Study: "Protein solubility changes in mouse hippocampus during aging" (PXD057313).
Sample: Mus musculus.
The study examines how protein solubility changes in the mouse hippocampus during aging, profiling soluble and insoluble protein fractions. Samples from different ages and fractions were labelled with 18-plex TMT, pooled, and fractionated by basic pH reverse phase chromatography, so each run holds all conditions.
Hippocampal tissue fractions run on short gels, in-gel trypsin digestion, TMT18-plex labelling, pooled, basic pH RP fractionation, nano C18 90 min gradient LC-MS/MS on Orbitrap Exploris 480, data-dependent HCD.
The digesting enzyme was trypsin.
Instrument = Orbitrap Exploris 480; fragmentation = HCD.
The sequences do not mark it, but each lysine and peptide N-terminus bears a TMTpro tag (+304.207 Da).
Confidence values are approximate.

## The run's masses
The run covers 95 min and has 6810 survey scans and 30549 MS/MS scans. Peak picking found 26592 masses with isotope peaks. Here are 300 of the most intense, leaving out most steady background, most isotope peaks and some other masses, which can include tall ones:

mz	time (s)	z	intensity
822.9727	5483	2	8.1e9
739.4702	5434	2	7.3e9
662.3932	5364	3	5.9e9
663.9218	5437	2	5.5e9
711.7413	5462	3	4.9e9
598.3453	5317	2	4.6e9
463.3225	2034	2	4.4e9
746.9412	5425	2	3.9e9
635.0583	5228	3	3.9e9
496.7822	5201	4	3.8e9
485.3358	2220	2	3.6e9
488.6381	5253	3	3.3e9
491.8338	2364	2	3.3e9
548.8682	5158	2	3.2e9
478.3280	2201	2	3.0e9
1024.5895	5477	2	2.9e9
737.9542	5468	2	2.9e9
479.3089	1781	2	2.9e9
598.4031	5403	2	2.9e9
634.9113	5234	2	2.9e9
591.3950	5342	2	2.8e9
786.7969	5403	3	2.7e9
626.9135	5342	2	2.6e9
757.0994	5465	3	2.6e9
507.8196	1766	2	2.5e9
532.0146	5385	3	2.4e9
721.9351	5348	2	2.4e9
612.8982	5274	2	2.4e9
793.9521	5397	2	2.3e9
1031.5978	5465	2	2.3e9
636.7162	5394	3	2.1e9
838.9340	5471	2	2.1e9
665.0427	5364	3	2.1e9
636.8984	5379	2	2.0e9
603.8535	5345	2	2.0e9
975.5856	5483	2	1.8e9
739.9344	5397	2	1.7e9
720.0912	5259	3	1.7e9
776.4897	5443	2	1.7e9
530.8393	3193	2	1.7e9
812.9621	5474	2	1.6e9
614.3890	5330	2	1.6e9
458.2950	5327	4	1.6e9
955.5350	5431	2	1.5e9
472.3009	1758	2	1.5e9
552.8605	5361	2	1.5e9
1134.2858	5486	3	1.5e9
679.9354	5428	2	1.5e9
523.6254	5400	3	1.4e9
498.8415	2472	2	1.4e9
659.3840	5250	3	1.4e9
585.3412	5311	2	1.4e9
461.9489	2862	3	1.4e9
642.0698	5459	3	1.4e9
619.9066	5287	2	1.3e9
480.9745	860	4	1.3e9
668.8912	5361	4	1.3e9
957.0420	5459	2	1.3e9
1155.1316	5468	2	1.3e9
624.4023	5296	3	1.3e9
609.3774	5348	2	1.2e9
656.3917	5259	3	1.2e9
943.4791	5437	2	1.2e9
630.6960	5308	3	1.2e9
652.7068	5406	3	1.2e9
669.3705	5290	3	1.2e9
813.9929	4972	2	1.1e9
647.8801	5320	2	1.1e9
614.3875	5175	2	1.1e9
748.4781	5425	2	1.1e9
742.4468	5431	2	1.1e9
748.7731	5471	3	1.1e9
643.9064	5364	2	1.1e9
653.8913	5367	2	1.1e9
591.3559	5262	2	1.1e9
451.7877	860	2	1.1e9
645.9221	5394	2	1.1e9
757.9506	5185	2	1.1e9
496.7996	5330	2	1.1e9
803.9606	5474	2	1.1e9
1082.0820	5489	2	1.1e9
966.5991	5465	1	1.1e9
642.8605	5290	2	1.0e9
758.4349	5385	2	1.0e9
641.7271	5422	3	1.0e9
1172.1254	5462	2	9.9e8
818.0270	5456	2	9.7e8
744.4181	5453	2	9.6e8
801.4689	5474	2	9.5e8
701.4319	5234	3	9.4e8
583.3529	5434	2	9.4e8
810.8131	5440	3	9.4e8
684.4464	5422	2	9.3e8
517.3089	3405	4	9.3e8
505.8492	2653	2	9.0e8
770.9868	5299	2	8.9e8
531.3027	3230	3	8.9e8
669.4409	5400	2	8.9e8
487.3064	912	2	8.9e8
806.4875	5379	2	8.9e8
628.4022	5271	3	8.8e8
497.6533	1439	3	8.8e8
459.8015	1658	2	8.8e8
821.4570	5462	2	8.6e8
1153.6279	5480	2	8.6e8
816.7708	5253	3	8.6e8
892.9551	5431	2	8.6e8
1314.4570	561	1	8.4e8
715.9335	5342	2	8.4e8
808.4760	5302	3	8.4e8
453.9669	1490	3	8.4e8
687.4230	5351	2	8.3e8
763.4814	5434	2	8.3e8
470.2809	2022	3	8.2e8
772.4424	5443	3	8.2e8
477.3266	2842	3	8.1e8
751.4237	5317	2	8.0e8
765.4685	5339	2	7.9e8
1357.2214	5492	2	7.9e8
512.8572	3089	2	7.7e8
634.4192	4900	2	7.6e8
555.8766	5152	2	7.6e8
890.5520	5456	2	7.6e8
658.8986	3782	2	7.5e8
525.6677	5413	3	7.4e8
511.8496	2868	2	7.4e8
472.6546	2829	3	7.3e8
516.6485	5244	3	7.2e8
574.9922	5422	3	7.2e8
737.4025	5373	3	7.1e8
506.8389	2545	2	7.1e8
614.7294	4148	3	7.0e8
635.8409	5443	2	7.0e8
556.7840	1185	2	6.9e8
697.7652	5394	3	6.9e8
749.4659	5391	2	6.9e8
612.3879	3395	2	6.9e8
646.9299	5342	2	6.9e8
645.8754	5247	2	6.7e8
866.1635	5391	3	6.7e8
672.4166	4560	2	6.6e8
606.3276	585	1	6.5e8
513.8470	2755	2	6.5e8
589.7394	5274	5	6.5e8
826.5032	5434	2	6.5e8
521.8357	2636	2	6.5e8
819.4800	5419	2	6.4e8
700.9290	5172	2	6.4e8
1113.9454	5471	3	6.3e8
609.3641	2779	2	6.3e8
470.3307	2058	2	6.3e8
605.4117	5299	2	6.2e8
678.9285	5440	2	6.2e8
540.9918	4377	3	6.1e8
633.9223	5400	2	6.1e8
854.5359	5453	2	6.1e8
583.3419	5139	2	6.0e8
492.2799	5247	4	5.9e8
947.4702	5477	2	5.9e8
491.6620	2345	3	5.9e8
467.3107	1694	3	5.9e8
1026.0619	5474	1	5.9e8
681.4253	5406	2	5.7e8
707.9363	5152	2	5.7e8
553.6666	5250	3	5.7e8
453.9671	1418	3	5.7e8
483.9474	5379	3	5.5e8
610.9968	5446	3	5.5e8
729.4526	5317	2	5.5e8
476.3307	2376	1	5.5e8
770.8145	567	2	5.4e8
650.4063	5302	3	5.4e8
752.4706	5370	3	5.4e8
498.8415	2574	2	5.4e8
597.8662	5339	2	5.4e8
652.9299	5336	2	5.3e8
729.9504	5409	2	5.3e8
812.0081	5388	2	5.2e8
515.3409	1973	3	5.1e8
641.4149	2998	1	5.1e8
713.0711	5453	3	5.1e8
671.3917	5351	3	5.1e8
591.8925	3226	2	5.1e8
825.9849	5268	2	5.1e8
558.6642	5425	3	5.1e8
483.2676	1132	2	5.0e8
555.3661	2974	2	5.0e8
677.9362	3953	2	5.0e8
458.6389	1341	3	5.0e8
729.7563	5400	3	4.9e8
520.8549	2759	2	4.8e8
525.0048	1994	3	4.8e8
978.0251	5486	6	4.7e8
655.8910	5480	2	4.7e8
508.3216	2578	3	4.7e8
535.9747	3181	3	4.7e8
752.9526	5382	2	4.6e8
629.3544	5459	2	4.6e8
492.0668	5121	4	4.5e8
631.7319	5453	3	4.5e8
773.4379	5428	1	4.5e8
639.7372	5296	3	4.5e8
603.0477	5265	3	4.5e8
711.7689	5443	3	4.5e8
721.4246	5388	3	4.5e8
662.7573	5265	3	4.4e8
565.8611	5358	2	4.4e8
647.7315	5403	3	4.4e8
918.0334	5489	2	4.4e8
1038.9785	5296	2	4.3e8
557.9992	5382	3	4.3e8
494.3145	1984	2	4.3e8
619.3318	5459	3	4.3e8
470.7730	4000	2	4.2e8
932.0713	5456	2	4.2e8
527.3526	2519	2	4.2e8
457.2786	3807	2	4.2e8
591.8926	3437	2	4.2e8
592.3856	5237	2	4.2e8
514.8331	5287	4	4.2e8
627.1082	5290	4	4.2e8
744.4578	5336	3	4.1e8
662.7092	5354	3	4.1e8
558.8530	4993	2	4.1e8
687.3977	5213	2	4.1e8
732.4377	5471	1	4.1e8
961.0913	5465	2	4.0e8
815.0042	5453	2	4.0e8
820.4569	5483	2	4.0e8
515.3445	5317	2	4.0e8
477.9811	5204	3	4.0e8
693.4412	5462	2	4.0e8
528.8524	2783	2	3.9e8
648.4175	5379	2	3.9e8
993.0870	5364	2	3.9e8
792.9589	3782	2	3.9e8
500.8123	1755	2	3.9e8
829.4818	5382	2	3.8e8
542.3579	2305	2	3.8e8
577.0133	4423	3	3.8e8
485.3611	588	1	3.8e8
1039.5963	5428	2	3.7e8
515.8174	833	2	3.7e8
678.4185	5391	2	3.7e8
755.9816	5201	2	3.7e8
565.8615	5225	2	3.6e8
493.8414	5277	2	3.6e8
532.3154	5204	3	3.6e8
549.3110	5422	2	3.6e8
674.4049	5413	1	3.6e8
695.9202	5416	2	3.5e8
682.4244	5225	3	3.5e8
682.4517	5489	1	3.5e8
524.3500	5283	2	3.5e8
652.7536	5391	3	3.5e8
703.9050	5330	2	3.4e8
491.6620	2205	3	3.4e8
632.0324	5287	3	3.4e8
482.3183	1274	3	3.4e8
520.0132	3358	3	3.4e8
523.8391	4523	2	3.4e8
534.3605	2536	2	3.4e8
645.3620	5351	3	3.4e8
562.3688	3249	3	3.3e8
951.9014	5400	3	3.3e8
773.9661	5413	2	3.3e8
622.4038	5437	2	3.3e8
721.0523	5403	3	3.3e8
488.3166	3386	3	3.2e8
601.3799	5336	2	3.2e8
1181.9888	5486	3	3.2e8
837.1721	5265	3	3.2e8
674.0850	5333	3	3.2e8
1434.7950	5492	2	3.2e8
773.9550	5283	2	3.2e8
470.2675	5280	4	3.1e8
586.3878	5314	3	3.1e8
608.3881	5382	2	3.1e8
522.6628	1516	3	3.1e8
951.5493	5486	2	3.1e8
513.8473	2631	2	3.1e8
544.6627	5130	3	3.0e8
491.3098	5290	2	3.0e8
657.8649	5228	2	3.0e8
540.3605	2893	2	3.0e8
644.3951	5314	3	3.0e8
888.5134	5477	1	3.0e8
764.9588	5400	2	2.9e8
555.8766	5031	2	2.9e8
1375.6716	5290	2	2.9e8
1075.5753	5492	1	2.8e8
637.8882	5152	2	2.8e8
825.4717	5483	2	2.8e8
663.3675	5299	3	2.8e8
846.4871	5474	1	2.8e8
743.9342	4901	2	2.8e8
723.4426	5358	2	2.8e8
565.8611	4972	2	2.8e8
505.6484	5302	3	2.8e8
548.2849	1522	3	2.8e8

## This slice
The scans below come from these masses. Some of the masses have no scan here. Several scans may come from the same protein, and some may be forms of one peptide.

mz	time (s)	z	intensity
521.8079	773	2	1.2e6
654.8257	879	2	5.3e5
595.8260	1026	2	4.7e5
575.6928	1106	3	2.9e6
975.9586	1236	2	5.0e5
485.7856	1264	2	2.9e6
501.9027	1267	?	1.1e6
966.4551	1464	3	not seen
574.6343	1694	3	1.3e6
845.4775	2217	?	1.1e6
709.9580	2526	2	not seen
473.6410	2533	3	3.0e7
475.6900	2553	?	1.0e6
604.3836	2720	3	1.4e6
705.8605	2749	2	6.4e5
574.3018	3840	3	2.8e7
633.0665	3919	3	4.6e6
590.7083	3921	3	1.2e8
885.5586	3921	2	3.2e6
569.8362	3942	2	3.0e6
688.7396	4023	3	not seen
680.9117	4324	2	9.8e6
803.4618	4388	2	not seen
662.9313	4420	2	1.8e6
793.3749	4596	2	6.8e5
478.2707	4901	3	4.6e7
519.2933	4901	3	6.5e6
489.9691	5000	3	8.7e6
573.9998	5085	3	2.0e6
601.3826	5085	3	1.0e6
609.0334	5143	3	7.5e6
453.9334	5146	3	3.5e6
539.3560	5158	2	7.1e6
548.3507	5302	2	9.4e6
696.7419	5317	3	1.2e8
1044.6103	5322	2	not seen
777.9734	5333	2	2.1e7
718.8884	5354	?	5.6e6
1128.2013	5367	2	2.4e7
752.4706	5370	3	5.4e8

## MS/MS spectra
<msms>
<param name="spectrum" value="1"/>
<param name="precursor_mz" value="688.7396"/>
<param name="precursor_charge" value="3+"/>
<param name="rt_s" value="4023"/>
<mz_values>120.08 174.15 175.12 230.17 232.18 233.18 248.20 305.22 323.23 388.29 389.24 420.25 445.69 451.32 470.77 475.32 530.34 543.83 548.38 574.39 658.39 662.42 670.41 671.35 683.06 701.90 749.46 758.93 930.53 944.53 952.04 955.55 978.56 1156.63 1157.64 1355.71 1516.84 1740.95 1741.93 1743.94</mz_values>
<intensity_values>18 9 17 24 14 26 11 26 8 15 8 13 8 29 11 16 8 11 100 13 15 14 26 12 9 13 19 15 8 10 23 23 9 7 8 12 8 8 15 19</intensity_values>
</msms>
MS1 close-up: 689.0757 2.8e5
Peak identities: 451.32 [y1 +K], 548.38 [y2 +P], 662.42 [y3 +N], 749.46 [y4 +S], 978.56 [y6 +TQ], 420.25 [b1 +D], 543.83 [b4++ +KSF], 658.39 [b6++ +TQ], 701.90 [b7++ +S], 1516.84 [b8 +N], 758.93 [b8++], 683.06 [precursor-NH3+++], 120.08 [imm(F)], 305.22 [whole tag]
Suggested sequence: DKSFTQSNPK (99%)
From: Myotubularin-related protein 13 (Sbf2, E9PXF8)

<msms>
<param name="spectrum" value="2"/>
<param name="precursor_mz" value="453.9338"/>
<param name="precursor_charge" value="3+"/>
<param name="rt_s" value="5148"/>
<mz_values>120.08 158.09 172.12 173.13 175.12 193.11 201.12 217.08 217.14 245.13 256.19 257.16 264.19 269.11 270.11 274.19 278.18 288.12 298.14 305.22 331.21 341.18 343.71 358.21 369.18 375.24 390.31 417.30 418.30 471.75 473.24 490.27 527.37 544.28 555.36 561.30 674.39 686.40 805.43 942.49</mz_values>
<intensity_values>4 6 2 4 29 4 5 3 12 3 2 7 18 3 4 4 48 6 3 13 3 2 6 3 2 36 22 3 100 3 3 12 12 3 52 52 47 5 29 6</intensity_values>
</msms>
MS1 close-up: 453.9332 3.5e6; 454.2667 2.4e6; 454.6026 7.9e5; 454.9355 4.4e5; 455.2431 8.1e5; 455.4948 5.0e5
Peak identities: 175.12 [y1 +R], 274.19 [y2 +V], 375.24 [y3 +T], 490.27 [y4 +D], 561.30 [y5 +A], 674.39 [y6 +I], 805.43 [y7 +M], 942.49 [y8 +H], 471.75 [y8++], 418.30 [b1 +L], 555.36 [b2 +H], 278.18 [b2++], 686.40 [b3 +M], 343.71 [b3++], 158.09 [y1-NH3], 257.16 [y2-NH3], 358.21 [y3-NH3], 473.24 [y4-NH3], 544.28 [y5-NH3], 390.31 [a1], 527.37 [a2], 173.13 [internal-TV-CO], 201.12 [internal-TV], 217.08 [internal-DT], 217.14 [internal-MI-CO], 245.13 [internal-MI], 269.11 [internal-HM], 270.11 [internal-ADT-H2O], 288.12 [internal-ADT], 305.22 [whole tag]
Suggested sequence: LHMIADTVR (99%)
From: Rap guanine nucleotide exchange factor 5 (Rapgef5, Q8C0Q9)

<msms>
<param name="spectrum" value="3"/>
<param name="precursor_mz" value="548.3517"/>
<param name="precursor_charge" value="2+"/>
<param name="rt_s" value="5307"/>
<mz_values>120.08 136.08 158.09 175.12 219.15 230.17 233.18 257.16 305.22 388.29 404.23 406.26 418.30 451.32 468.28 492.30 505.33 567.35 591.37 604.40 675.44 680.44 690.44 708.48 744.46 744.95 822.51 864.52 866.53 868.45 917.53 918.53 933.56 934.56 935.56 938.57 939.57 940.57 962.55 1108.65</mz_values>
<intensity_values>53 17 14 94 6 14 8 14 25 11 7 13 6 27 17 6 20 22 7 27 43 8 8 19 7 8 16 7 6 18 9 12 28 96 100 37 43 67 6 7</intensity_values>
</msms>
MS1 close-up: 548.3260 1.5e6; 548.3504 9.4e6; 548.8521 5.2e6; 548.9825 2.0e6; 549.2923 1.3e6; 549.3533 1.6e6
Peak identities: 175.12 [y1 +R], 492.30 [y4 +AFV], 591.37 [y5 +V], 690.44 [y6 +V], 406.26 [b1 +T], 505.33 [b2 +V], 604.40 [b3 +V], 675.44 [b4 +A], 822.51 [b5 +F], 158.09 [y1-NH3], 257.16 [y2-NH3], 404.23 [y3-NH3], 120.08 [imm(F)], 305.22 [whole tag]
Suggested sequence: TVVAFVR (99%)
From: Sodium-driven chloride bicarbonate exchanger (Slc4a10, Q5DTL9)

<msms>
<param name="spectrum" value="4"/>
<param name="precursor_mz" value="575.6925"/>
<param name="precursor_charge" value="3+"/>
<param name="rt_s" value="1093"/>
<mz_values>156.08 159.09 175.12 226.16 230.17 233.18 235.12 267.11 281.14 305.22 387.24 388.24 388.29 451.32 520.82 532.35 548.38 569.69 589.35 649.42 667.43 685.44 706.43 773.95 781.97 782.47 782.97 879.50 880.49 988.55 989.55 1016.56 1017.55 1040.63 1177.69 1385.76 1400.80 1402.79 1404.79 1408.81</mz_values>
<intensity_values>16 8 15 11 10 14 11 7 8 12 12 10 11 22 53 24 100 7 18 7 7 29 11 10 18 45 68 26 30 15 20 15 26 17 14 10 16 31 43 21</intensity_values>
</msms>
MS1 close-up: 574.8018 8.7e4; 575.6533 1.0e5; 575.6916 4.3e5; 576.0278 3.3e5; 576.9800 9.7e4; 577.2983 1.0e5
Peak identities: 451.32 [y1 +K], 548.38 [y2 +P], 685.44 [y3 +H], 988.55 [y6 +STD], 1040.63 [b4], 520.82 [b4++], 1177.69 [b5 +H], 589.35 [b5++], 667.43 [y3-H2O], 569.69 [precursor-H2O+++], 305.22 [whole tag]
Suggested sequence: KSTDHPK (98%)
From: Histone H1.0 (H1-0, P10922)

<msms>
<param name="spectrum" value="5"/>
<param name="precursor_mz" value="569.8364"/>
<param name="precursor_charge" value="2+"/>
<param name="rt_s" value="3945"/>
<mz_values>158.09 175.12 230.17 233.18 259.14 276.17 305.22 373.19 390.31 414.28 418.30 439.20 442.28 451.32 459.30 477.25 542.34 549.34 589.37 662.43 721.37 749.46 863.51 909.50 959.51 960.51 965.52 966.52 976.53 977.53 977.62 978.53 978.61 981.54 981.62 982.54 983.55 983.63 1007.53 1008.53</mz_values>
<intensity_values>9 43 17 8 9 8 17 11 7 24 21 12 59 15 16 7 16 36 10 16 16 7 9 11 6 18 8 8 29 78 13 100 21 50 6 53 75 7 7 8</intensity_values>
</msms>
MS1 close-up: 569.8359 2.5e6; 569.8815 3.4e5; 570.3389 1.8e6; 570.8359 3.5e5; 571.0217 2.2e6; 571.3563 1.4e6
Peak identities: 175.12 [y1 +R], 276.17 [y2 +T], 477.25 [y4 +SN], 721.37 [y6 +MI], 418.30 [b1 +L], 549.34 [b2 +M], 662.43 [b3 +I], 749.46 [b4 +S], 863.51 [b5 +N], 158.09 [y1-NH3], 259.14 [y2-NH3], 373.19 [y3-NH3], 390.31 [a1], 305.22 [whole tag]
Suggested sequence: LMISNTR (99%)
From: Roundabout homolog 2 (Robo2, Q7TPD3)

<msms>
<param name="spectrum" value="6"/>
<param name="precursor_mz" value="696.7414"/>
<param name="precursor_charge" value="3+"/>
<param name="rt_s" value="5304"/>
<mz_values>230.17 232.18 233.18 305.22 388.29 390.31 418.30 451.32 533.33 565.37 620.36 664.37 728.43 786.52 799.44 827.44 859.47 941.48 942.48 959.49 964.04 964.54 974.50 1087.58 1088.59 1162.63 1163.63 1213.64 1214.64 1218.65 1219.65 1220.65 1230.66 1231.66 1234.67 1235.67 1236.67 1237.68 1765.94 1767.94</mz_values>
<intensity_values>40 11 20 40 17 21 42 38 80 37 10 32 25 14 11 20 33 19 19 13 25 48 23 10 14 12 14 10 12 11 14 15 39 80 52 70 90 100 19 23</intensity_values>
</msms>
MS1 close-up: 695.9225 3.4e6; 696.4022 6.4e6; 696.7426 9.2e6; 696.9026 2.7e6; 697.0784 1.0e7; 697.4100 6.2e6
Peak identities: 451.32 [y1 +K], 418.30 [b1 +L], 620.36 [b3 +SD], 786.52 [y4-NH3], 827.44 [y12-NH3++], 390.31 [a1], 305.22 [whole tag]
Suggested sequence: LSDSYSNTLPVRK (90%)
From: BAR/IMD domain-containing adapter protein 2 (Baiap2, Q8BKX1)

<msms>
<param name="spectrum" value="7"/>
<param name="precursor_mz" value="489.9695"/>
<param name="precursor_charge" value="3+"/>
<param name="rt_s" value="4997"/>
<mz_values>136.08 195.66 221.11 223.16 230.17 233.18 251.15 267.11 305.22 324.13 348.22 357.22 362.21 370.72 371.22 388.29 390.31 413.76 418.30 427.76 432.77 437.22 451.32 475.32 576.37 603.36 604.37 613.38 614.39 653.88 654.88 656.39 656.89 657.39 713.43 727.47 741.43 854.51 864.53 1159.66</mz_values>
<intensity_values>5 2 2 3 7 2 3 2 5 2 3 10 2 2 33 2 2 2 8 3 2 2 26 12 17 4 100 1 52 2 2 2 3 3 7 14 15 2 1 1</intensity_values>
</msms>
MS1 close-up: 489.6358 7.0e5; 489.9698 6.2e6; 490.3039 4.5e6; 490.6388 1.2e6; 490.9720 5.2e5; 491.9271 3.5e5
Peak identities: 451.32 [y1 +K], 614.39 [y2 +Y], 727.47 [y3 +L], 864.53 [y4 +H], 432.77 [y4++], 418.30 [b1 +L], 475.32 [b2 +G], 604.37 [b3 +E], 741.43 [b4 +H], 371.22 [b4++], 854.51 [b5 +L], 427.76 [b5++], 362.21 [b4-H2O++], 390.31 [a1], 576.37 [a3], 713.43 [a4], 223.16 [internal-HL-CO], 251.15 [internal-HL], 267.11 [internal-EH], 324.13 [internal-GEH], 437.22 [internal-GEHL], 136.08 [imm(Y)], 305.22 [whole tag]
Suggested sequence: LGEHLYK (99%)
From: Transportin-3 (Tnpo3, Q6P2B1)

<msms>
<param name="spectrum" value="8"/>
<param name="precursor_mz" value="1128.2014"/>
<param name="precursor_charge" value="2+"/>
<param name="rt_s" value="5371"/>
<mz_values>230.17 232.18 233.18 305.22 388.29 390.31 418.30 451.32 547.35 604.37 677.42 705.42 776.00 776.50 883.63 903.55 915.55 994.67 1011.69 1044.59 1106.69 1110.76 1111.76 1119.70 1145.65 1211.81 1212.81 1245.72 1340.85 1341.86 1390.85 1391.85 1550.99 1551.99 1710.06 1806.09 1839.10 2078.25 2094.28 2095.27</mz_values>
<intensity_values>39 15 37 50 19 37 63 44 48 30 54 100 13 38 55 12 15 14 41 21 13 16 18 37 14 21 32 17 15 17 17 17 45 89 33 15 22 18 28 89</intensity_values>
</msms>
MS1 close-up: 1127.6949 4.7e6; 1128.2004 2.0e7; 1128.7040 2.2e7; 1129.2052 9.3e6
Peak identities: 451.32 [y1 +K], 883.63 [y2 +K], 1011.69 [y3 +Q], 1110.76 [y4 +V], 1211.81 [y5 +T], 1340.85 [y6 +E], 1550.99 [y8 +PL], 776.00 [y8++], 418.30 [b1 +I], 547.35 [b2 +E], 604.37 [b3 +G], 705.42 [b4 +T], 915.55 [b6 +PL], 1044.59 [b7 +E], 1145.65 [b8 +T], 994.67 [y3-NH3], 390.31 [a1], 677.42 [a4], 1119.70 [precursor-NH3++], 305.22 [whole tag], 1111.76 [y4 isotope], 1341.86 [y6 isotope]
Suggested sequence: IEGTPLETVQKK (99%)
From: NADH dehydrogenase [ubiquinone] 1 beta subcomplex subunit 3 (Ndufb3, Q9CQZ6)

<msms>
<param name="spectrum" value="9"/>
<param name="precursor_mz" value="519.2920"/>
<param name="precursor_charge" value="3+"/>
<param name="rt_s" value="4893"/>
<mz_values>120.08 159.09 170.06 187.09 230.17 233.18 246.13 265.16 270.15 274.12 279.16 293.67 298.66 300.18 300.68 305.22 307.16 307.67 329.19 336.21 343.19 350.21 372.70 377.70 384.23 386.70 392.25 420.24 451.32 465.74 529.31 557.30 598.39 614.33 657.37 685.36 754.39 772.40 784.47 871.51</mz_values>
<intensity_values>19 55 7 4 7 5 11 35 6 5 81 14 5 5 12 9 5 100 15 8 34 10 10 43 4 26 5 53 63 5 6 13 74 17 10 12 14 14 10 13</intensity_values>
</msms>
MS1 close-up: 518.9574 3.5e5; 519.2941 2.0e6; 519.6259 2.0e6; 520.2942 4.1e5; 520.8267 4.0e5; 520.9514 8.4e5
Peak identities: 451.32 [y1 +K], 598.39 [y2 +F], 784.47 [y3 +W], 871.51 [y4 +S], 420.24 [b1 +D], 557.30 [b2 +H], 279.16 [b2++], 614.33 [b3 +G], 307.67 [b3++], 685.36 [b4 +A], 343.19 [b4++], 772.40 [b5 +S], 386.70 [b5++], 384.23 [y3-NH3++], 270.15 [b2-H2O++], 298.66 [b3-H2O++], 754.39 [b5-H2O], 377.70 [b5-H2O++], 392.25 [a1], 529.31 [a2], 657.37 [a4], 246.13 [internal-SW-CO], 274.12 [internal-SW], 120.08 [imm(F)], 159.09 [imm(W)], 305.22 [whole tag]
Suggested sequence: DHGASWFK (99%)
From: Mitogen-activated protein kinase kinase kinase 5 (Map3k5, O35099)

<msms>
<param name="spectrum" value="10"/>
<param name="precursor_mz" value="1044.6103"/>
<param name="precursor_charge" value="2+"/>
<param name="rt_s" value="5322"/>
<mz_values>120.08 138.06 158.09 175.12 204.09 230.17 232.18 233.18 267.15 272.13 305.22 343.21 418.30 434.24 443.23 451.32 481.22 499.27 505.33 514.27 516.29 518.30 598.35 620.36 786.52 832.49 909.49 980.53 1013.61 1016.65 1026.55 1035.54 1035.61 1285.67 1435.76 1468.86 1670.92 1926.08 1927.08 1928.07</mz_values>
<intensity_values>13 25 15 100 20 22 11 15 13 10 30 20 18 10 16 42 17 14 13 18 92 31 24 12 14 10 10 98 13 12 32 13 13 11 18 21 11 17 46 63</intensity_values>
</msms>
Same neutral mass as scan 6, at another charge and at about the same time. The peaks in common include scan 6's b1, b3 and y1.
Peak identities: 451.32 [y1 +K], 1468.86 [y10], 1670.92 [y12 +SD], 418.30 [b1 +L], 505.33 [b2 +S], 620.36 [b3 +D], 1285.67 [b9], 786.52 [y4-NH3], 1035.61 [precursor-H2O++], 305.22 [whole tag]
Suggested sequence: LSDSYSNTLPVRK (90%)
From: BAR/IMD domain-containing adapter protein 2 (Baiap2, Q8BKX1)

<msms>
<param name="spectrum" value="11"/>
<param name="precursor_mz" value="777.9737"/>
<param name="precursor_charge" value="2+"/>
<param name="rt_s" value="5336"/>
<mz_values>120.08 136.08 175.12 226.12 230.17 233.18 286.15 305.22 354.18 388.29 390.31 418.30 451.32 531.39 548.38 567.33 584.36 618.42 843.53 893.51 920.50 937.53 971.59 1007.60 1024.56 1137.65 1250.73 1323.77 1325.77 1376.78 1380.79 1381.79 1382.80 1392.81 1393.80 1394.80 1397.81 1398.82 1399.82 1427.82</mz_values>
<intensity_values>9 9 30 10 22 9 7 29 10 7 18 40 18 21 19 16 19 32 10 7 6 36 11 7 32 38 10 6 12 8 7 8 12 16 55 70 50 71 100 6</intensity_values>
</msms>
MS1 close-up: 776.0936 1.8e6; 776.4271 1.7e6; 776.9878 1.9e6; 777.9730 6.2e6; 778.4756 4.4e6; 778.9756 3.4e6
Peak identities: 175.12 [y1 +R], 584.36 [y5], 937.53 [y8 +PQQ], 1024.56 [y9 +S], 1137.65 [y10 +L], 418.30 [b1 +L], 531.39 [b2 +L], 618.42 [b3 +S], 843.53 [b5 +PQ], 971.59 [b6 +Q], 286.15 [y2-NH3], 567.33 [y5-NH3], 920.50 [y8-NH3], 390.31 [a1], 354.18 [internal-PQQ], 305.22 [whole tag]
Suggested sequence: LLSPQQPALQR (99%)
From: Myocyte-specific enhancer factor 2D (Mef2d, Q63943)

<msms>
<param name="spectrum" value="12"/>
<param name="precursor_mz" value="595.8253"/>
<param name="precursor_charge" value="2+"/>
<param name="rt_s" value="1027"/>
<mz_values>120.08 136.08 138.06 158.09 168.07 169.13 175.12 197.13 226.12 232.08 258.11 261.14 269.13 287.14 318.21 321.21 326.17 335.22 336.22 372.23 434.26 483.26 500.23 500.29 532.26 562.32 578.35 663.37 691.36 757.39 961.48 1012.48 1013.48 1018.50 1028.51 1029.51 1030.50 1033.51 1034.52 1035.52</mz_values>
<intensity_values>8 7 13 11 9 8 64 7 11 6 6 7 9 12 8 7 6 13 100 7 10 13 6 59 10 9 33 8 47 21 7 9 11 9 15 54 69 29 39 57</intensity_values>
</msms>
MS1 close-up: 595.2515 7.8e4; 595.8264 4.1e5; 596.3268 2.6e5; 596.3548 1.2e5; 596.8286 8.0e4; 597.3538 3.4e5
Peak identities: 175.12 [y1 +R], 500.29 [y4 +PVE], 757.39 [y6 +QE], 434.26 [b1 +E], 562.32 [b2 +Q], 691.36 [b3 +E], 158.09 [y1-NH3], 287.14 [y2-NH3], 483.26 [y4-NH3], 663.37 [a3], 326.17 [internal-EPV]
Suggested sequence: EQEPVER (95%)
From: Death-inducer obliterator 1 (Dido1, Q8C9B9)

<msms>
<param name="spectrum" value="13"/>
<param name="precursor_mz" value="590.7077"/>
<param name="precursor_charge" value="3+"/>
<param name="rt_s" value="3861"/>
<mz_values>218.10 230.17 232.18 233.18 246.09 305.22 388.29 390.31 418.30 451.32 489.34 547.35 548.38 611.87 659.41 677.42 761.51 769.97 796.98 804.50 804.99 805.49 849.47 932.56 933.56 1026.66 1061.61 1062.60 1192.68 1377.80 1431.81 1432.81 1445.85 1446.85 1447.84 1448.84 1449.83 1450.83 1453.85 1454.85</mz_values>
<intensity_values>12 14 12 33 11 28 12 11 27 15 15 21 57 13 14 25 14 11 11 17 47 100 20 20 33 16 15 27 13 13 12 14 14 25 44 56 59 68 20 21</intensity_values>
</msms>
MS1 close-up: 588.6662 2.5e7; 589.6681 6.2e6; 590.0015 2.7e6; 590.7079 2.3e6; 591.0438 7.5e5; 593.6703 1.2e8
Peak identities: 451.32 [y1 +K], 548.38 [y2 +P], 677.42 [y3 +E], 849.47 [y5 +GD], 418.30 [b1 +L], 489.34 [b2 +A], 547.35 [b5++ +KGD], 611.87 [b6++ +E], 659.41 [y3-H2O], 390.31 [a1], 305.22 [whole tag]
Suggested sequence: LAKGDEPK (99%)
From: Histone H1.0 (H1-0, P10922)

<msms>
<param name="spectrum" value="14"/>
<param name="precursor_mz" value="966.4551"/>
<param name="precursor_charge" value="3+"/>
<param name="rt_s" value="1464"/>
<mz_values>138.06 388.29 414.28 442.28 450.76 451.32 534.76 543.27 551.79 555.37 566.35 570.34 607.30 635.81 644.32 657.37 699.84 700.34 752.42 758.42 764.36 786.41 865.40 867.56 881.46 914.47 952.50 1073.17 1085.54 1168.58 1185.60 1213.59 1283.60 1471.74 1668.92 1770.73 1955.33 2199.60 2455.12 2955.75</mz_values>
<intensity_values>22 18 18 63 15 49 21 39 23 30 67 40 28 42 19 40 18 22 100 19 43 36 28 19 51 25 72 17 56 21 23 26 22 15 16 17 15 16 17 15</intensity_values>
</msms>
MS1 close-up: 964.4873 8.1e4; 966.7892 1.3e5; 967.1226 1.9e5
Peak identities: 451.32 [y1 +K], 566.35 [y2 +D], 752.42 [y4 +GE], 881.46 [y5 +E], 952.50 [y6 +A], 1168.58 [y8 +SE], 1283.60 [y9 +D], 442.28 [b1 +H], 570.34 [b2 +Q], 657.37 [b3 +S], 786.41 [b4 +E], 914.47 [b5 +Q], 1085.54 [b7 +GN], 543.27 [b7++], 1213.59 [b8 +Q], 607.30 [b8++], 635.81 [b9++ +G], 699.84 [b10++ +Q], 764.36 [b11++ +E], 865.40 [b13++ +SD], 534.76 [b7-NH3++], 414.28 [a1], 758.42 [a4], 1185.60 [a8], 700.34 [b10++ isotope]
Suggested sequence: HQSEQGNQGQESDSEAEGEDK (99%)
From: SPARC-like protein 1 (Sparcl1, P70663)

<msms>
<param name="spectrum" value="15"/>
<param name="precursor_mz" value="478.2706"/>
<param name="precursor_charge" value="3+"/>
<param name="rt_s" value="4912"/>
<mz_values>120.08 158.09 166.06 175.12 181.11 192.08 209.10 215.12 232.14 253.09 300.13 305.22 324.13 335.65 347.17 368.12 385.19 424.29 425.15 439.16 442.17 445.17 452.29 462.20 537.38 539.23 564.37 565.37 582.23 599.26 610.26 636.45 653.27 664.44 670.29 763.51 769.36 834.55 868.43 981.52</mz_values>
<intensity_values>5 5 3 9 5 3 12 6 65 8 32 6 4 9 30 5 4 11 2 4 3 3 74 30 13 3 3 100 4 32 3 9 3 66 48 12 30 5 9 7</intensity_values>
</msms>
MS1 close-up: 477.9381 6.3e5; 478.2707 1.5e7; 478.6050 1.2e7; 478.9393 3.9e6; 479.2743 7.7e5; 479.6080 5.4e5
Peak identities: 175.12 [y1 +R], 232.14 [y2 +G], 347.17 [y3 +D], 462.20 [y4 +D], 599.26 [y5 +H], 300.13 [y5++], 670.29 [y6 +A], 335.65 [y6++], 769.36 [y7 +V], 385.19 [y7++], 868.43 [y8 +V], 981.52 [y9 +L], 452.29 [b1 +F], 565.37 [b2 +L], 664.44 [b3 +V], 763.51 [b4 +V], 834.55 [b5 +A], 158.09 [y1-NH3], 215.12 [y2-NH3], 445.17 [y4-NH3], 582.23 [y5-NH3], 653.27 [y6-NH3], 424.29 [a1], 537.38 [a2], 636.45 [a3], 181.11 [internal-AH-CO], 209.10 [internal-AH], 253.09 [internal-HD], 324.13 [internal-AHD], 368.12 [internal-HDD], 425.15 [internal-HDDG], 439.16 [internal-AHDD], 120.08 [imm(F)], 305.22 [whole tag]
Suggested sequence: FLVVAHDDGR (99%)
From: Fascin (Fscn1, Q61553)

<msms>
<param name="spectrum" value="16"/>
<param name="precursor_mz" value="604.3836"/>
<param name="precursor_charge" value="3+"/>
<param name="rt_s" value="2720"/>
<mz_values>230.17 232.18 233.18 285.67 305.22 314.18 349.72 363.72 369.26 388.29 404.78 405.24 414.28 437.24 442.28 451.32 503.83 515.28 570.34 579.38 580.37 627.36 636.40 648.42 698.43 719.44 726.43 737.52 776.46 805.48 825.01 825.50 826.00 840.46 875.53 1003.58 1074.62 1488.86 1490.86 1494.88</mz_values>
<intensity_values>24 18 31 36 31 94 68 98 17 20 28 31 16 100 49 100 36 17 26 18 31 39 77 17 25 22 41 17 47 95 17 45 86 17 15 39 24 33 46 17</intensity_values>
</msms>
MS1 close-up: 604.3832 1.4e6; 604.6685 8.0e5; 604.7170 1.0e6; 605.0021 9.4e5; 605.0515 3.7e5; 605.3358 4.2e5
Peak identities: 451.32 [y1 +K], 580.37 [y2 +E], 805.48 [y4 +PQ], 1003.58 [y6 +PT], 1074.62 [y7 +A], 737.52 [b1 +K], 369.26 [b1++], 404.78 [b2++ +A], 503.83 [b4++ +PT], 305.22 [whole tag]
Suggested sequence: KAPTPQEK (99%)
From: General transcription factor IIF subunit 1 (Gtf2f1, Q3THK3)

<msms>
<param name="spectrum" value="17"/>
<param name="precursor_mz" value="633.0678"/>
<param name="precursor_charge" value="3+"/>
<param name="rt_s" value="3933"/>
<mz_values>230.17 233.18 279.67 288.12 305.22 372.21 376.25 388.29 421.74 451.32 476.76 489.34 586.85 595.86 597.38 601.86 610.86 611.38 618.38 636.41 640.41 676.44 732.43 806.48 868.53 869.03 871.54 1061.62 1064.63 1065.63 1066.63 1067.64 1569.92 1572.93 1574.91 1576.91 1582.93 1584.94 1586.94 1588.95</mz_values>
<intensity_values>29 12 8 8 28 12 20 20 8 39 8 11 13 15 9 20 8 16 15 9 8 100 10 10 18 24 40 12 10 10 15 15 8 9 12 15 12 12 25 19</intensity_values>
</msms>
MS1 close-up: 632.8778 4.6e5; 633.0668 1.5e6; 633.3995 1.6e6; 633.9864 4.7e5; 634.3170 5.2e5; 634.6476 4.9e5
Peak identities: 451.32 [y1 +K], 676.44 [y3 +PQ], 640.41 [y6++ +NGK], 376.25 [b1 +A], 489.34 [b2 +L], 618.38 [b3 +E], 732.43 [b4 +N], 611.38 [b6++ +GK], 305.22 [whole tag]
Suggested sequence: ALENGKPQK (99%)
From: Very long chain fatty acid elongase 4 (Elovl4, Q9EQC4)

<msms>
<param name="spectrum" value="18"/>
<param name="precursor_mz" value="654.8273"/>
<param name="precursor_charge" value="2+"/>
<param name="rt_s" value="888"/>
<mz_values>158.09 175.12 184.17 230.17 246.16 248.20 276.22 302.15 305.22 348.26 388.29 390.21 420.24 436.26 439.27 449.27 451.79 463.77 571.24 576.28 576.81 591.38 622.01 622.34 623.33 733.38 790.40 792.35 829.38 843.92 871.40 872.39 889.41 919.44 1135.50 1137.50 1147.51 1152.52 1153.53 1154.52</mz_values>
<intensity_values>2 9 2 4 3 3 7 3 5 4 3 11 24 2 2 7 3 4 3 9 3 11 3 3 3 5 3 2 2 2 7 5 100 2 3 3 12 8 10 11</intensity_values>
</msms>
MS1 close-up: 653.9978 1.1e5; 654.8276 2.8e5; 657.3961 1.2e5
Peak identities: 175.12 [y1 +R], 390.21 [y4 +ASG], 576.28 [y6 +GE], 792.35 [y8 +SE], 889.41 [y9 +P], 420.24 [b1 +D], 733.38 [b4 +PSE], 790.40 [b5 +G], 919.44 [b6 +E], 158.09 [y1-NH3], 302.15 [y3-NH3], 871.40 [y9-H2O], 571.24 [internal-PSEGEA], 305.22 [whole tag]
Suggested sequence: DPSEGEASGR (99%)
From: Serine/threonine-protein kinase MARK1 (Mark1, Q8VHJ5)

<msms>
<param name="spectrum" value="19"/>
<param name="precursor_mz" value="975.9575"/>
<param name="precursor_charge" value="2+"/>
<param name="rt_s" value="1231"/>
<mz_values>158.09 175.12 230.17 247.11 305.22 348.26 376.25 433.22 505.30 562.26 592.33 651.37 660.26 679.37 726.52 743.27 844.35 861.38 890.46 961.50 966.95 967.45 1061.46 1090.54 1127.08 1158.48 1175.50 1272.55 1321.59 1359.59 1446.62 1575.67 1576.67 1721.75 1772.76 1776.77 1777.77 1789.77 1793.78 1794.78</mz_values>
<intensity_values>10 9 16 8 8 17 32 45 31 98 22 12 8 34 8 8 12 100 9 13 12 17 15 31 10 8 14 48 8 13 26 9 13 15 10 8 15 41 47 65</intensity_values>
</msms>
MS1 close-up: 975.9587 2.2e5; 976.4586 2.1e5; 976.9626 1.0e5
Peak identities: 175.12 [y1 +R], 433.22 [y4 +GNS], 562.26 [y5 +E], 861.38 [y8 +PSD], 1061.46 [y10 +AE], 1175.50 [y11 +N], 1272.55 [y12 +P], 1359.59 [y13 +S], 1446.62 [y14 +S], 1575.67 [y15 +E], 376.25 [b1 +A], 505.30 [b2 +E], 592.33 [b3 +S], 679.37 [b4 +S], 890.46 [b6 +PN], 961.50 [b7 +A], 1090.54 [b8 +E], 158.09 [y1-NH3], 660.26 [y6-NH3], 844.35 [y8-NH3], 1158.48 [y11-NH3], 348.26 [a1], 651.37 [a4], 966.95 [precursor-H2O++], 967.45 [precursor-NH3++], 305.22 [whole tag], 1576.67 [y15 isotope]
Suggested sequence: AESSPNAEPSDEGNSR (99%)
From: SPARC-like protein 1 (Sparcl1, P70663)

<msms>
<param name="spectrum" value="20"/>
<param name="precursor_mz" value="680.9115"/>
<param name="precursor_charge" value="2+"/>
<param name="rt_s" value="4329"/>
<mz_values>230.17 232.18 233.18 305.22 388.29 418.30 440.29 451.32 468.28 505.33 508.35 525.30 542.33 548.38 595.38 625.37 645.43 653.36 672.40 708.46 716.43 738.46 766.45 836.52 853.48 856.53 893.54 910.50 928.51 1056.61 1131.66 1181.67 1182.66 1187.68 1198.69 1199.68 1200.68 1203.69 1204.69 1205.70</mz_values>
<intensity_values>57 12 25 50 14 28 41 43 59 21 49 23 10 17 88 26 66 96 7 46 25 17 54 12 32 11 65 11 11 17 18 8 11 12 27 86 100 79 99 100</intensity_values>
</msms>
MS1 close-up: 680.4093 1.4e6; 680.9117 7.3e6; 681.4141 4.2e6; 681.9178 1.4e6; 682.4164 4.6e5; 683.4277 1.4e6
Peak identities: 451.32 [y1 +K], 508.35 [y2 +G], 595.38 [y3 +S], 708.46 [y4 +L], 836.52 [y5 +Q], 893.54 [y6 +G], 468.28 [b1 +Y], 525.30 [b2 +G], 653.36 [b3 +Q], 766.45 [b4 +L], 853.48 [b5 +S], 910.50 [b6 +G], 440.29 [a1], 625.37 [a3], 672.40 [precursor-NH3++], 305.22 [whole tag]
Suggested sequence: YGQLSGK (99%)
From: Programmed cell death protein 5 (Pdcd5, P56812)

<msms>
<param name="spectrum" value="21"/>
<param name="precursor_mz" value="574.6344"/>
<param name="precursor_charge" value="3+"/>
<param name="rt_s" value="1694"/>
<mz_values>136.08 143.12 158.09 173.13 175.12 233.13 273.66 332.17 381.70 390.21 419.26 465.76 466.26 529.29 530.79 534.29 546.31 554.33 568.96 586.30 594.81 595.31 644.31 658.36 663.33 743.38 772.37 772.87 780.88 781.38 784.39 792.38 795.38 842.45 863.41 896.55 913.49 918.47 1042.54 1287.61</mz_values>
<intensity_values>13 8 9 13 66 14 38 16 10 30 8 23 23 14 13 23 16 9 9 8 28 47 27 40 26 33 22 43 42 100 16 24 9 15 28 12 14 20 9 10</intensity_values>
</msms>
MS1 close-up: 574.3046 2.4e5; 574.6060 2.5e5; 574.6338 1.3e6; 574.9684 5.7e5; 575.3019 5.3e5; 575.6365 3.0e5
Peak identities: 175.12 [y1 +R], 390.21 [y4 +GGT], 546.31 [y5 +R], 273.66 [y5++], 465.76 [y9++], 594.81 [y11++ +EE], 419.26 [b1 +N], 534.29 [b2 +D], 663.33 [b3 +E], 792.38 [b4 +E], 863.41 [b5 +A], 158.09 [y1-NH3], 529.29 [y5-NH3], 644.31 [y6-NH3], 743.38 [y7-NH3], 842.45 [y8-NH3], 913.49 [y9-NH3], 1042.54 [y10-NH3], 466.26 [y9++ isotope]
Suggested sequence: NDEEAVVDRGGTR (99%)
From: Sodium-driven chloride bicarbonate exchanger (Slc4a10, Q5DTL9)

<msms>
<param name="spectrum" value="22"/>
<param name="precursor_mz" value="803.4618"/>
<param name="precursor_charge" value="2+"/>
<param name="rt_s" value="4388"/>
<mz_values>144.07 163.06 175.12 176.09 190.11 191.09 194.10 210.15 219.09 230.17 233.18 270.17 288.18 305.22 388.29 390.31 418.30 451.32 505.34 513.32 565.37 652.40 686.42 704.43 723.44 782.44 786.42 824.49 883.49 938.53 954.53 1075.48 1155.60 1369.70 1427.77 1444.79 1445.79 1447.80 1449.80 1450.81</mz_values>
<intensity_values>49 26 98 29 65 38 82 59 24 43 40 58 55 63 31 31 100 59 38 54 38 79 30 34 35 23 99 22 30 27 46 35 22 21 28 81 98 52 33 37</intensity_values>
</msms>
Peak identities: 451.32 [y1 +K], 565.37 [y2 +N], 652.40 [y3 +S], 723.44 [y4 +A], 824.49 [y5 +T], 938.53 [y6 +N], 418.30 [b1 +L], 505.34 [b2 +S], 782.44 [b4 +YN], 883.49 [b5 +T], 954.53 [b6 +A], 1155.60 [b8 +SN], 390.31 [a1], 305.22 [whole tag]
Suggested sequence: LSYNTASNK (99%)
From: Large ribosomal subunit protein eL34 (Rpl34, Q9D1R9)

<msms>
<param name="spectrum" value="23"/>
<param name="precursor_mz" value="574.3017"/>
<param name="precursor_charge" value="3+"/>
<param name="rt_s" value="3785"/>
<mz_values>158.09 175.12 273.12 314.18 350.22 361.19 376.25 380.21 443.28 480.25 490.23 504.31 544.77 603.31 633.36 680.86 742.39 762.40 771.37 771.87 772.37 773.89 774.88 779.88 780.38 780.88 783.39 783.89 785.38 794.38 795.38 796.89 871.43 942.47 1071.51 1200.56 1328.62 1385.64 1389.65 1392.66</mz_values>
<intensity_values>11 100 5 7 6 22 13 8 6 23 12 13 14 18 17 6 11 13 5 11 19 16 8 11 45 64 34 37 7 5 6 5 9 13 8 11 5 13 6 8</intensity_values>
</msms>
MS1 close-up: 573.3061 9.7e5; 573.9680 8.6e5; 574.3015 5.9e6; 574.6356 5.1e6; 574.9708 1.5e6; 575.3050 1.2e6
Peak identities: 175.12 [y1 +R], 361.19 [y3 +AD], 490.23 [y4 +E], 603.31 [y5 +L], 380.21 [y6++ +R], 480.25 [y8++ +AE], 544.77 [y9++ +E], 376.25 [b1 +A], 504.31 [b2 +Q], 633.36 [b3 +E], 762.40 [b4 +E], 680.86 [b9++], 773.89 [b11++ +AD], 158.09 [y1-NH3], 273.12 [y2-NH3], 742.39 [y6-NH3], 871.43 [y7-NH3], 942.47 [y8-NH3], 1071.51 [y9-NH3], 1200.56 [y10-NH3], 1328.62 [y11-NH3]
Suggested sequence: AQEEAERLEADR (99%)
From: Ezrin (Ezr, P26040)

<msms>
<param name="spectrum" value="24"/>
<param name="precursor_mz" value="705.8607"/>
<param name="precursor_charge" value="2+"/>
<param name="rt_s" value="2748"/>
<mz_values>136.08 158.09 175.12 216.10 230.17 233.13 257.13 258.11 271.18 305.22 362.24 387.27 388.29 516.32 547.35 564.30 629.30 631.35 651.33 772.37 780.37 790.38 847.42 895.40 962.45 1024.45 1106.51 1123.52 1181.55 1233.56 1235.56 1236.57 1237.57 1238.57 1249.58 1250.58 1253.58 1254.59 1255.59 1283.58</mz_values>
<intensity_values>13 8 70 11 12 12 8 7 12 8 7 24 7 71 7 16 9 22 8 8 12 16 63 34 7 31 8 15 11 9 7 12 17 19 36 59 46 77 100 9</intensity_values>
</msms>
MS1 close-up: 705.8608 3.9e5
Peak identities: 175.12 [y1 +R], 387.27 [y3 +VL], 516.32 [y4 +E], 631.35 [y5 +D], 847.42 [y7 +SE], 962.45 [y8 +D], 362.24 [b1 +G], 564.30 [b3 +SD], 651.33 [b4 +S], 780.37 [b5 +E], 895.40 [b6 +D], 1024.45 [b7 +E], 1123.52 [b8 +V], 158.09 [y1-NH3], 271.18 [y2-NH3], 305.22 [whole tag]
Suggested sequence: GSDSEDEVLR (99%)
From: RNA polymerase-associated protein LEO1 (Leo1, Q5XJE5)

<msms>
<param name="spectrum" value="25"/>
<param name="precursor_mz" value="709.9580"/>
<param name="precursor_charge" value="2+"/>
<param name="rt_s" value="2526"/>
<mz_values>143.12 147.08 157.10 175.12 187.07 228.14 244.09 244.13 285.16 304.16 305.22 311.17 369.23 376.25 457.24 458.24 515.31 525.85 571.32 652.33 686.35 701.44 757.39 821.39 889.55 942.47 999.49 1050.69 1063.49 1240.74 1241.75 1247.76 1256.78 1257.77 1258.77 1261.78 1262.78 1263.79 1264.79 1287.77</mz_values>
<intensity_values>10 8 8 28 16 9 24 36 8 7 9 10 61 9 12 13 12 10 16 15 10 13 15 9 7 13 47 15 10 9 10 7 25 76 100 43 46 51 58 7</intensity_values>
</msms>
Peak identities: 175.12 [y1 +R], 369.23 [y3 +PP], 376.25 [b1 +A], 1050.69 [b4 +LKE], 525.85 [b4++], 701.44 [precursor-NH3++], 305.22 [whole tag]
Suggested sequence: ALKEPPR (70%) or anything else (30%)
From: Large ribosomal subunit protein uL11 (Rpl12, P35979), if the peptide is right

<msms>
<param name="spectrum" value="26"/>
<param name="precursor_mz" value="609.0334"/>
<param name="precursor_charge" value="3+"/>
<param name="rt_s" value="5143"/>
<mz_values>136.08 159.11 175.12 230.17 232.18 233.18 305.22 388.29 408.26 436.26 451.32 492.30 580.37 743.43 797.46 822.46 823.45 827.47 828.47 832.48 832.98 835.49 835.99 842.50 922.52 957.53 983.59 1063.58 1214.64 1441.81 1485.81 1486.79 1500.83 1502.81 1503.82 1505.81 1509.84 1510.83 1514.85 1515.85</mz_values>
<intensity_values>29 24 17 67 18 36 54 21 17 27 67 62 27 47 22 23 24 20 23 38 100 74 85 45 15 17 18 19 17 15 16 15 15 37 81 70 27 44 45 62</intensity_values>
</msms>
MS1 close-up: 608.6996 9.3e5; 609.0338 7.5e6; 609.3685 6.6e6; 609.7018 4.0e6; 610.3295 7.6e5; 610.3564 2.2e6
Peak identities: 451.32 [y1 +K], 580.37 [y2 +E], 743.43 [y3 +Y], 842.50 [y4 +V], 957.53 [y5 +D], 436.26 [b1 +M], 983.59 [b3 +KD], 492.30 [b3++], 408.26 [a1], 136.08 [imm(Y)], 305.22 [whole tag]
Suggested sequence: MKDVYEK (99%)
From: Cdc42-interacting protein 4 (Trip10, Q8CJ53) (or a close relative)

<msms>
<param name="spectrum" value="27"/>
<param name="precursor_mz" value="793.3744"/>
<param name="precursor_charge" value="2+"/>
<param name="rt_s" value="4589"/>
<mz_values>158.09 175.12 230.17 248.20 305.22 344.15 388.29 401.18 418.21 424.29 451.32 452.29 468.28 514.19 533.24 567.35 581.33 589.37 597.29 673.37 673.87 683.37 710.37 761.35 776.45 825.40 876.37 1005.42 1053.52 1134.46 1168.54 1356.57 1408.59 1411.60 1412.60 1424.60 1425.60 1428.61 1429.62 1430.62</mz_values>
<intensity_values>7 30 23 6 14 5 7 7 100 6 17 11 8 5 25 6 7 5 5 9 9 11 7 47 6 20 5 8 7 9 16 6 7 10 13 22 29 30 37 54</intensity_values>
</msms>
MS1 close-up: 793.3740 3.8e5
Peak identities: 175.12 [y1 +R], 418.21 [y4 +GGE], 533.24 [y5 +D], 761.35 [y7 +VE], 876.37 [y8 +D], 1005.42 [y9 +E], 1134.46 [y10 +E], 452.29 [b1 +F], 581.33 [b2 +E], 710.37 [b3 +E], 825.40 [b4 +D], 1053.52 [b6 +VE], 1168.54 [b7 +D], 158.09 [y1-NH3], 401.18 [y4-NH3], 424.29 [a1], 344.15 [internal-EDV], 305.22 [whole tag]
Suggested sequence: FEEDVEDGGER (99%)
From: Sodium-driven chloride bicarbonate exchanger (Slc4a10, Q5DTL9) (or a close relative)

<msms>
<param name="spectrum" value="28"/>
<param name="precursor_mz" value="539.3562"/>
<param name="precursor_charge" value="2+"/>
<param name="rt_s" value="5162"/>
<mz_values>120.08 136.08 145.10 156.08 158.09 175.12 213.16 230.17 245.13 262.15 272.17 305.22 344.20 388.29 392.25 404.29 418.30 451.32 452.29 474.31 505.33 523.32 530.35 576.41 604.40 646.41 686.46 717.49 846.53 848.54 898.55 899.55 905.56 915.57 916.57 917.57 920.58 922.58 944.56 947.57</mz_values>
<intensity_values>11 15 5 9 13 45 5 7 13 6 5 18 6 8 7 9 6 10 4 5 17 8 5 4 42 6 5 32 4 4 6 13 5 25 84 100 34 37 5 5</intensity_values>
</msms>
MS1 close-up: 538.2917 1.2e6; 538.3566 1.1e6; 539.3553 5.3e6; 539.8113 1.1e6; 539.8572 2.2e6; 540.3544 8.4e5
Peak identities: 175.12 [y1 +R], 262.15 [y2 +S], 474.31 [y4 +LV], 686.46 [y6 +LV], 392.25 [b1 +S], 505.33 [b2 +L], 604.40 [b3 +V], 717.49 [b4 +L], 158.09 [y1-NH3], 245.13 [y2-NH3], 344.20 [y3-NH3], 576.41 [a3], 530.35 [precursor-H2O++], 305.22 [whole tag]
Suggested sequence: SLVLVSR (99%)
From: Myotubularin-related protein 13 (Sbf2, E9PXF8) (or a close relative)

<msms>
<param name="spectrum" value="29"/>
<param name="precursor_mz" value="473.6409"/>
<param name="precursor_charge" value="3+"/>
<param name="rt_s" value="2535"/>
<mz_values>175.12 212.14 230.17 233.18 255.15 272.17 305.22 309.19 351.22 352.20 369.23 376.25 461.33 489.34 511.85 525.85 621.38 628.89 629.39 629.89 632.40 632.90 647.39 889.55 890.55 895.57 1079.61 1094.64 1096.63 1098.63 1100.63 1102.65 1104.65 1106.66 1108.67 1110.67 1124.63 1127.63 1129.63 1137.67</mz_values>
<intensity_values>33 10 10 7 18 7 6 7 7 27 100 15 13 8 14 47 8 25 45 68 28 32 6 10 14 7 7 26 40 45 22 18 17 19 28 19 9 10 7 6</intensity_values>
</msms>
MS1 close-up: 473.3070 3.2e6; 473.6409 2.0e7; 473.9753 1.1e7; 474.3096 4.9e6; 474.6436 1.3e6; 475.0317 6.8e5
Peak identities: 175.12 [y1 +R], 272.17 [y2 +P], 369.23 [y3 +P], 376.25 [b1 +A], 489.34 [b2 +L], 461.33 [b3++ +K], 525.85 [b4++ +E], 255.15 [y2-NH3], 351.22 [y3-H2O], 352.20 [y3-NH3], 305.22 [whole tag]
Suggested sequence: ALKEPPR (99%)
From: Large ribosomal subunit protein uL11 (Rpl12, P35979)

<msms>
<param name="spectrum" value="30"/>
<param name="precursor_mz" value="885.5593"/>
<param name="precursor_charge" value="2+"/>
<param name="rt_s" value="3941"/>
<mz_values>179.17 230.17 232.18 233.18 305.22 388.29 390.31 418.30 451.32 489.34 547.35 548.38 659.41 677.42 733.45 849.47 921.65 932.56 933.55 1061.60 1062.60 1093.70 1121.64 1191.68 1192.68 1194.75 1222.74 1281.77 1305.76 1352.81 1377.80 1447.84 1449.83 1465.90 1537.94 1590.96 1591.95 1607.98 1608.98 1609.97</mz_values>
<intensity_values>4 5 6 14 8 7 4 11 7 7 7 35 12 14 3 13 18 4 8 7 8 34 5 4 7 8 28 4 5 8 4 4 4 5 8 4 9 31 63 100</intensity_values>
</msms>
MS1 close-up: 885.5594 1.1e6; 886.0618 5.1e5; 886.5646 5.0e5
The same neutral mass as scan 13, in a different charge state. Recurring here: that scan's b1, b2, b5++, y1, y2, y3 and y5.
Peak identities: 451.32 [y1 +K], 548.38 [y2 +P], 677.42 [y3 +E], 849.47 [y5 +GD], 1281.77 [y6 +K], 1352.81 [y7 +A], 418.30 [b1 +L], 489.34 [b2 +A], 921.65 [b3 +K], 1093.70 [b5 +GD], 547.35 [b5++], 1222.74 [b6 +E], 659.41 [y3-H2O], 390.31 [a1], 1194.75 [a6], 305.22 [whole tag]
Suggested sequence: LAKGDEPK (99%)
From: Histone H1.0 (H1-0, P10922)

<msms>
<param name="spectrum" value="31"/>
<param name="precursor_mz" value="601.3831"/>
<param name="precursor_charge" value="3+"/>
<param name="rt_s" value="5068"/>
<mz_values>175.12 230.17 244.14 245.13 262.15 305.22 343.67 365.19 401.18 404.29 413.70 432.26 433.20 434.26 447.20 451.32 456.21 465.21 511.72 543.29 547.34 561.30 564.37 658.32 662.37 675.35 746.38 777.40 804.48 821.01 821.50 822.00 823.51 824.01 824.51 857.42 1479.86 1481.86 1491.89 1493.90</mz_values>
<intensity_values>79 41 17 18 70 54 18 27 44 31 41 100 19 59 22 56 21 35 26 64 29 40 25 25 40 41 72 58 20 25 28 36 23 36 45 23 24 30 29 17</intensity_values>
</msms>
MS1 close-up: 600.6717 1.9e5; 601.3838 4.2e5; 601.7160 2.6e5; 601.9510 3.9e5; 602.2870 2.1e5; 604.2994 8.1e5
Peak identities: 451.32 [y1 +K], 404.29 [b1 +V], 804.48 [b5], 305.22 [whole tag]
Suggested sequence: VTAIDKDK (45%) or VTALDKDK (45%)
The I/L forms fit the peaks equally well.
From: Protocadherin Fat 3 (Fat3, Q8BNA6)

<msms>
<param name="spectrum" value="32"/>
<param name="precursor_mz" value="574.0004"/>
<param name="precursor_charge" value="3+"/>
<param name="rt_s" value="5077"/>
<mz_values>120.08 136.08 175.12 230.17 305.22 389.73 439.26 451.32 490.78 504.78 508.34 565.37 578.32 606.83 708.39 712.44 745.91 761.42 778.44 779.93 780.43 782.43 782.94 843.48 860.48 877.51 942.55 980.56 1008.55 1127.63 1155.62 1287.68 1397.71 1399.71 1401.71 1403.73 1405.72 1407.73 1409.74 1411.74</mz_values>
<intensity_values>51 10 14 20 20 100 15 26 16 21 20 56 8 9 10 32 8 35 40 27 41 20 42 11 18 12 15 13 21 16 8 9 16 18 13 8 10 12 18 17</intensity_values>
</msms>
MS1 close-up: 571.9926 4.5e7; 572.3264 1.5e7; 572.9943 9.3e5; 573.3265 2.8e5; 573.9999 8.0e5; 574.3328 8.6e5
Peak identities: 451.32 [y1 +K], 508.34 [y2 +G], 565.37 [y3 +G], 712.44 [y4 +F], 843.48 [y5 +M], 942.55 [y6 +V], 778.44 [b4], 389.73 [b4++], 877.51 [b5 +V], 439.26 [b5++], 1008.55 [b6 +M], 504.78 [b6++], 1155.62 [b7 +F], 578.32 [b7++], 606.83 [b8++ +G], 761.42 [b4-NH3], 860.48 [b5-NH3], 980.56 [a6], 1127.63 [a7], 120.08 [imm(F)], 305.22 [whole tag]
Suggested sequence: RTTDVMFGGK (99%)
From: S-adenosylhomocysteine hydrolase-like protein 1 (Ahcyl1, Q80SW1)

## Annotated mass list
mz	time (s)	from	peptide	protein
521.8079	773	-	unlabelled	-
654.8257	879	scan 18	DPSEGEASGR	Mark1
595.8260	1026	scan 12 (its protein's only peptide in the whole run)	EQEPVER	Dido1 (rests on one peptide)
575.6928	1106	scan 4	KSTDHPK	H1-0
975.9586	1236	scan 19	AESSPNAEPSDEGNSR	Sparcl1
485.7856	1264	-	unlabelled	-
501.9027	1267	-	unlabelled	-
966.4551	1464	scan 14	HQSEQGNQGQESDSEAEGEDK	Sparcl1
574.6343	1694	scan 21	NDEEAVVDRGGTR	Slc4a10
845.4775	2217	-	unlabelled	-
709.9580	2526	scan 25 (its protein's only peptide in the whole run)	ALKEPPR (uncertain)	Rpl12, if the peptide is right (rests on one peptide)
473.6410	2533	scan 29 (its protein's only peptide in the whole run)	ALKEPPR	Rpl12 (rests on one peptide)
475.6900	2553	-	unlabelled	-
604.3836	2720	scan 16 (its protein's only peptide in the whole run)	KAPTPQEK	Gtf2f1 (rests on one peptide)
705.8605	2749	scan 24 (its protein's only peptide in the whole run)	GSDSEDEVLR	Leo1 (rests on one peptide)
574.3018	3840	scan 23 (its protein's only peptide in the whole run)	AQEEAERLEADR	Ezr (rests on one peptide)
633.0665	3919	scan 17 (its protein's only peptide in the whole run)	ALENGKPQK	Elovl4 (rests on one peptide)
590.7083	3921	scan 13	LAKGDEPK	H1-0
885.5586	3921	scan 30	LAKGDEPK	H1-0
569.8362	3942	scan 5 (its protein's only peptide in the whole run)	LMISNTR	Robo2 (rests on one peptide)
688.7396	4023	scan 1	DKSFTQSNPK	Sbf2
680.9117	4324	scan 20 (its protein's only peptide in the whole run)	YGQLSGK	Pdcd5 (rests on one peptide)
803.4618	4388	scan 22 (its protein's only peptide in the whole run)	LSYNTASNK	Rpl34 (rests on one peptide)
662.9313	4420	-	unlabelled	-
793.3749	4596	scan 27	FEEDVEDGGER	Slc4a10 (or a close relative)
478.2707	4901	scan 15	FLVVAHDDGR	Fscn1
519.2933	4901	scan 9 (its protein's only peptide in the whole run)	DHGASWFK	Map3k5 (rests on one peptide)
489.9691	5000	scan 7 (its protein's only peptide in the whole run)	LGEHLYK	Tnpo3 (rests on one peptide)
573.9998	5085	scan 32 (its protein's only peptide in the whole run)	RTTDVMFGGK	Ahcyl1 (rests on one peptide)
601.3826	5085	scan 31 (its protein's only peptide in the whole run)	VTAIDKDK (I or L uncertain)	Fat3 (rests on one peptide)
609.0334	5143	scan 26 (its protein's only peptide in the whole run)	MKDVYEK	Trip10 (or a close relative) (rests on one peptide)
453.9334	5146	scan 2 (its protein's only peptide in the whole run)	LHMIADTVR	Rapgef5 (rests on one peptide)
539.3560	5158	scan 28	SLVLVSR	Sbf2 (or a close relative)
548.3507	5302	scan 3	TVVAFVR	Slc4a10
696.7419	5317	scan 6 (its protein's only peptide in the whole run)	LSDSYSNTLPVRK	Baiap2 (rests on one peptide)
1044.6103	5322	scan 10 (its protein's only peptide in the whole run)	LSDSYSNTLPVRK	Baiap2 (rests on one peptide)
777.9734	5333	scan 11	LLSPQQPALQR	Mef2d
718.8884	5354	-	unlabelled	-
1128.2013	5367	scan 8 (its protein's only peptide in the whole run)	IEGTPLETVQKK	Ndufb3 (rests on one peptide)
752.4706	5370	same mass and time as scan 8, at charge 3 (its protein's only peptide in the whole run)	IEGTPLETVQKK	Ndufb3 (rests on one peptide)

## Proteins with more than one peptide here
- Scans 1 and 28: 2 peptides of Myotubularin-related protein 13 (Sbf2, E9PXF8). These scans cover residues 120-126 and 1268-1277 of its 1872 residues. 1 of the peptides could also come from a close relative.
- Scans 3, 21 and 27: 3 peptides of Sodium-driven chloride bicarbonate exchanger (Slc4a10, Q5DTL9). These scans cover residues 18-30, 143-153 and 345-351 of its 1118 residues. 1 of the peptides could also come from a close relative.
- Scans 4, 13 and 30: 2 peptides of Histone H1.0 (H1-0, P10922). These scans cover residues 21-27 and 95-102 of its 194 residues.
- Scans 14 and 19: 2 peptides of SPARC-like protein 1 (Sparcl1, P70663). These scans cover residues 259-279 and 397-412 of its 650 residues.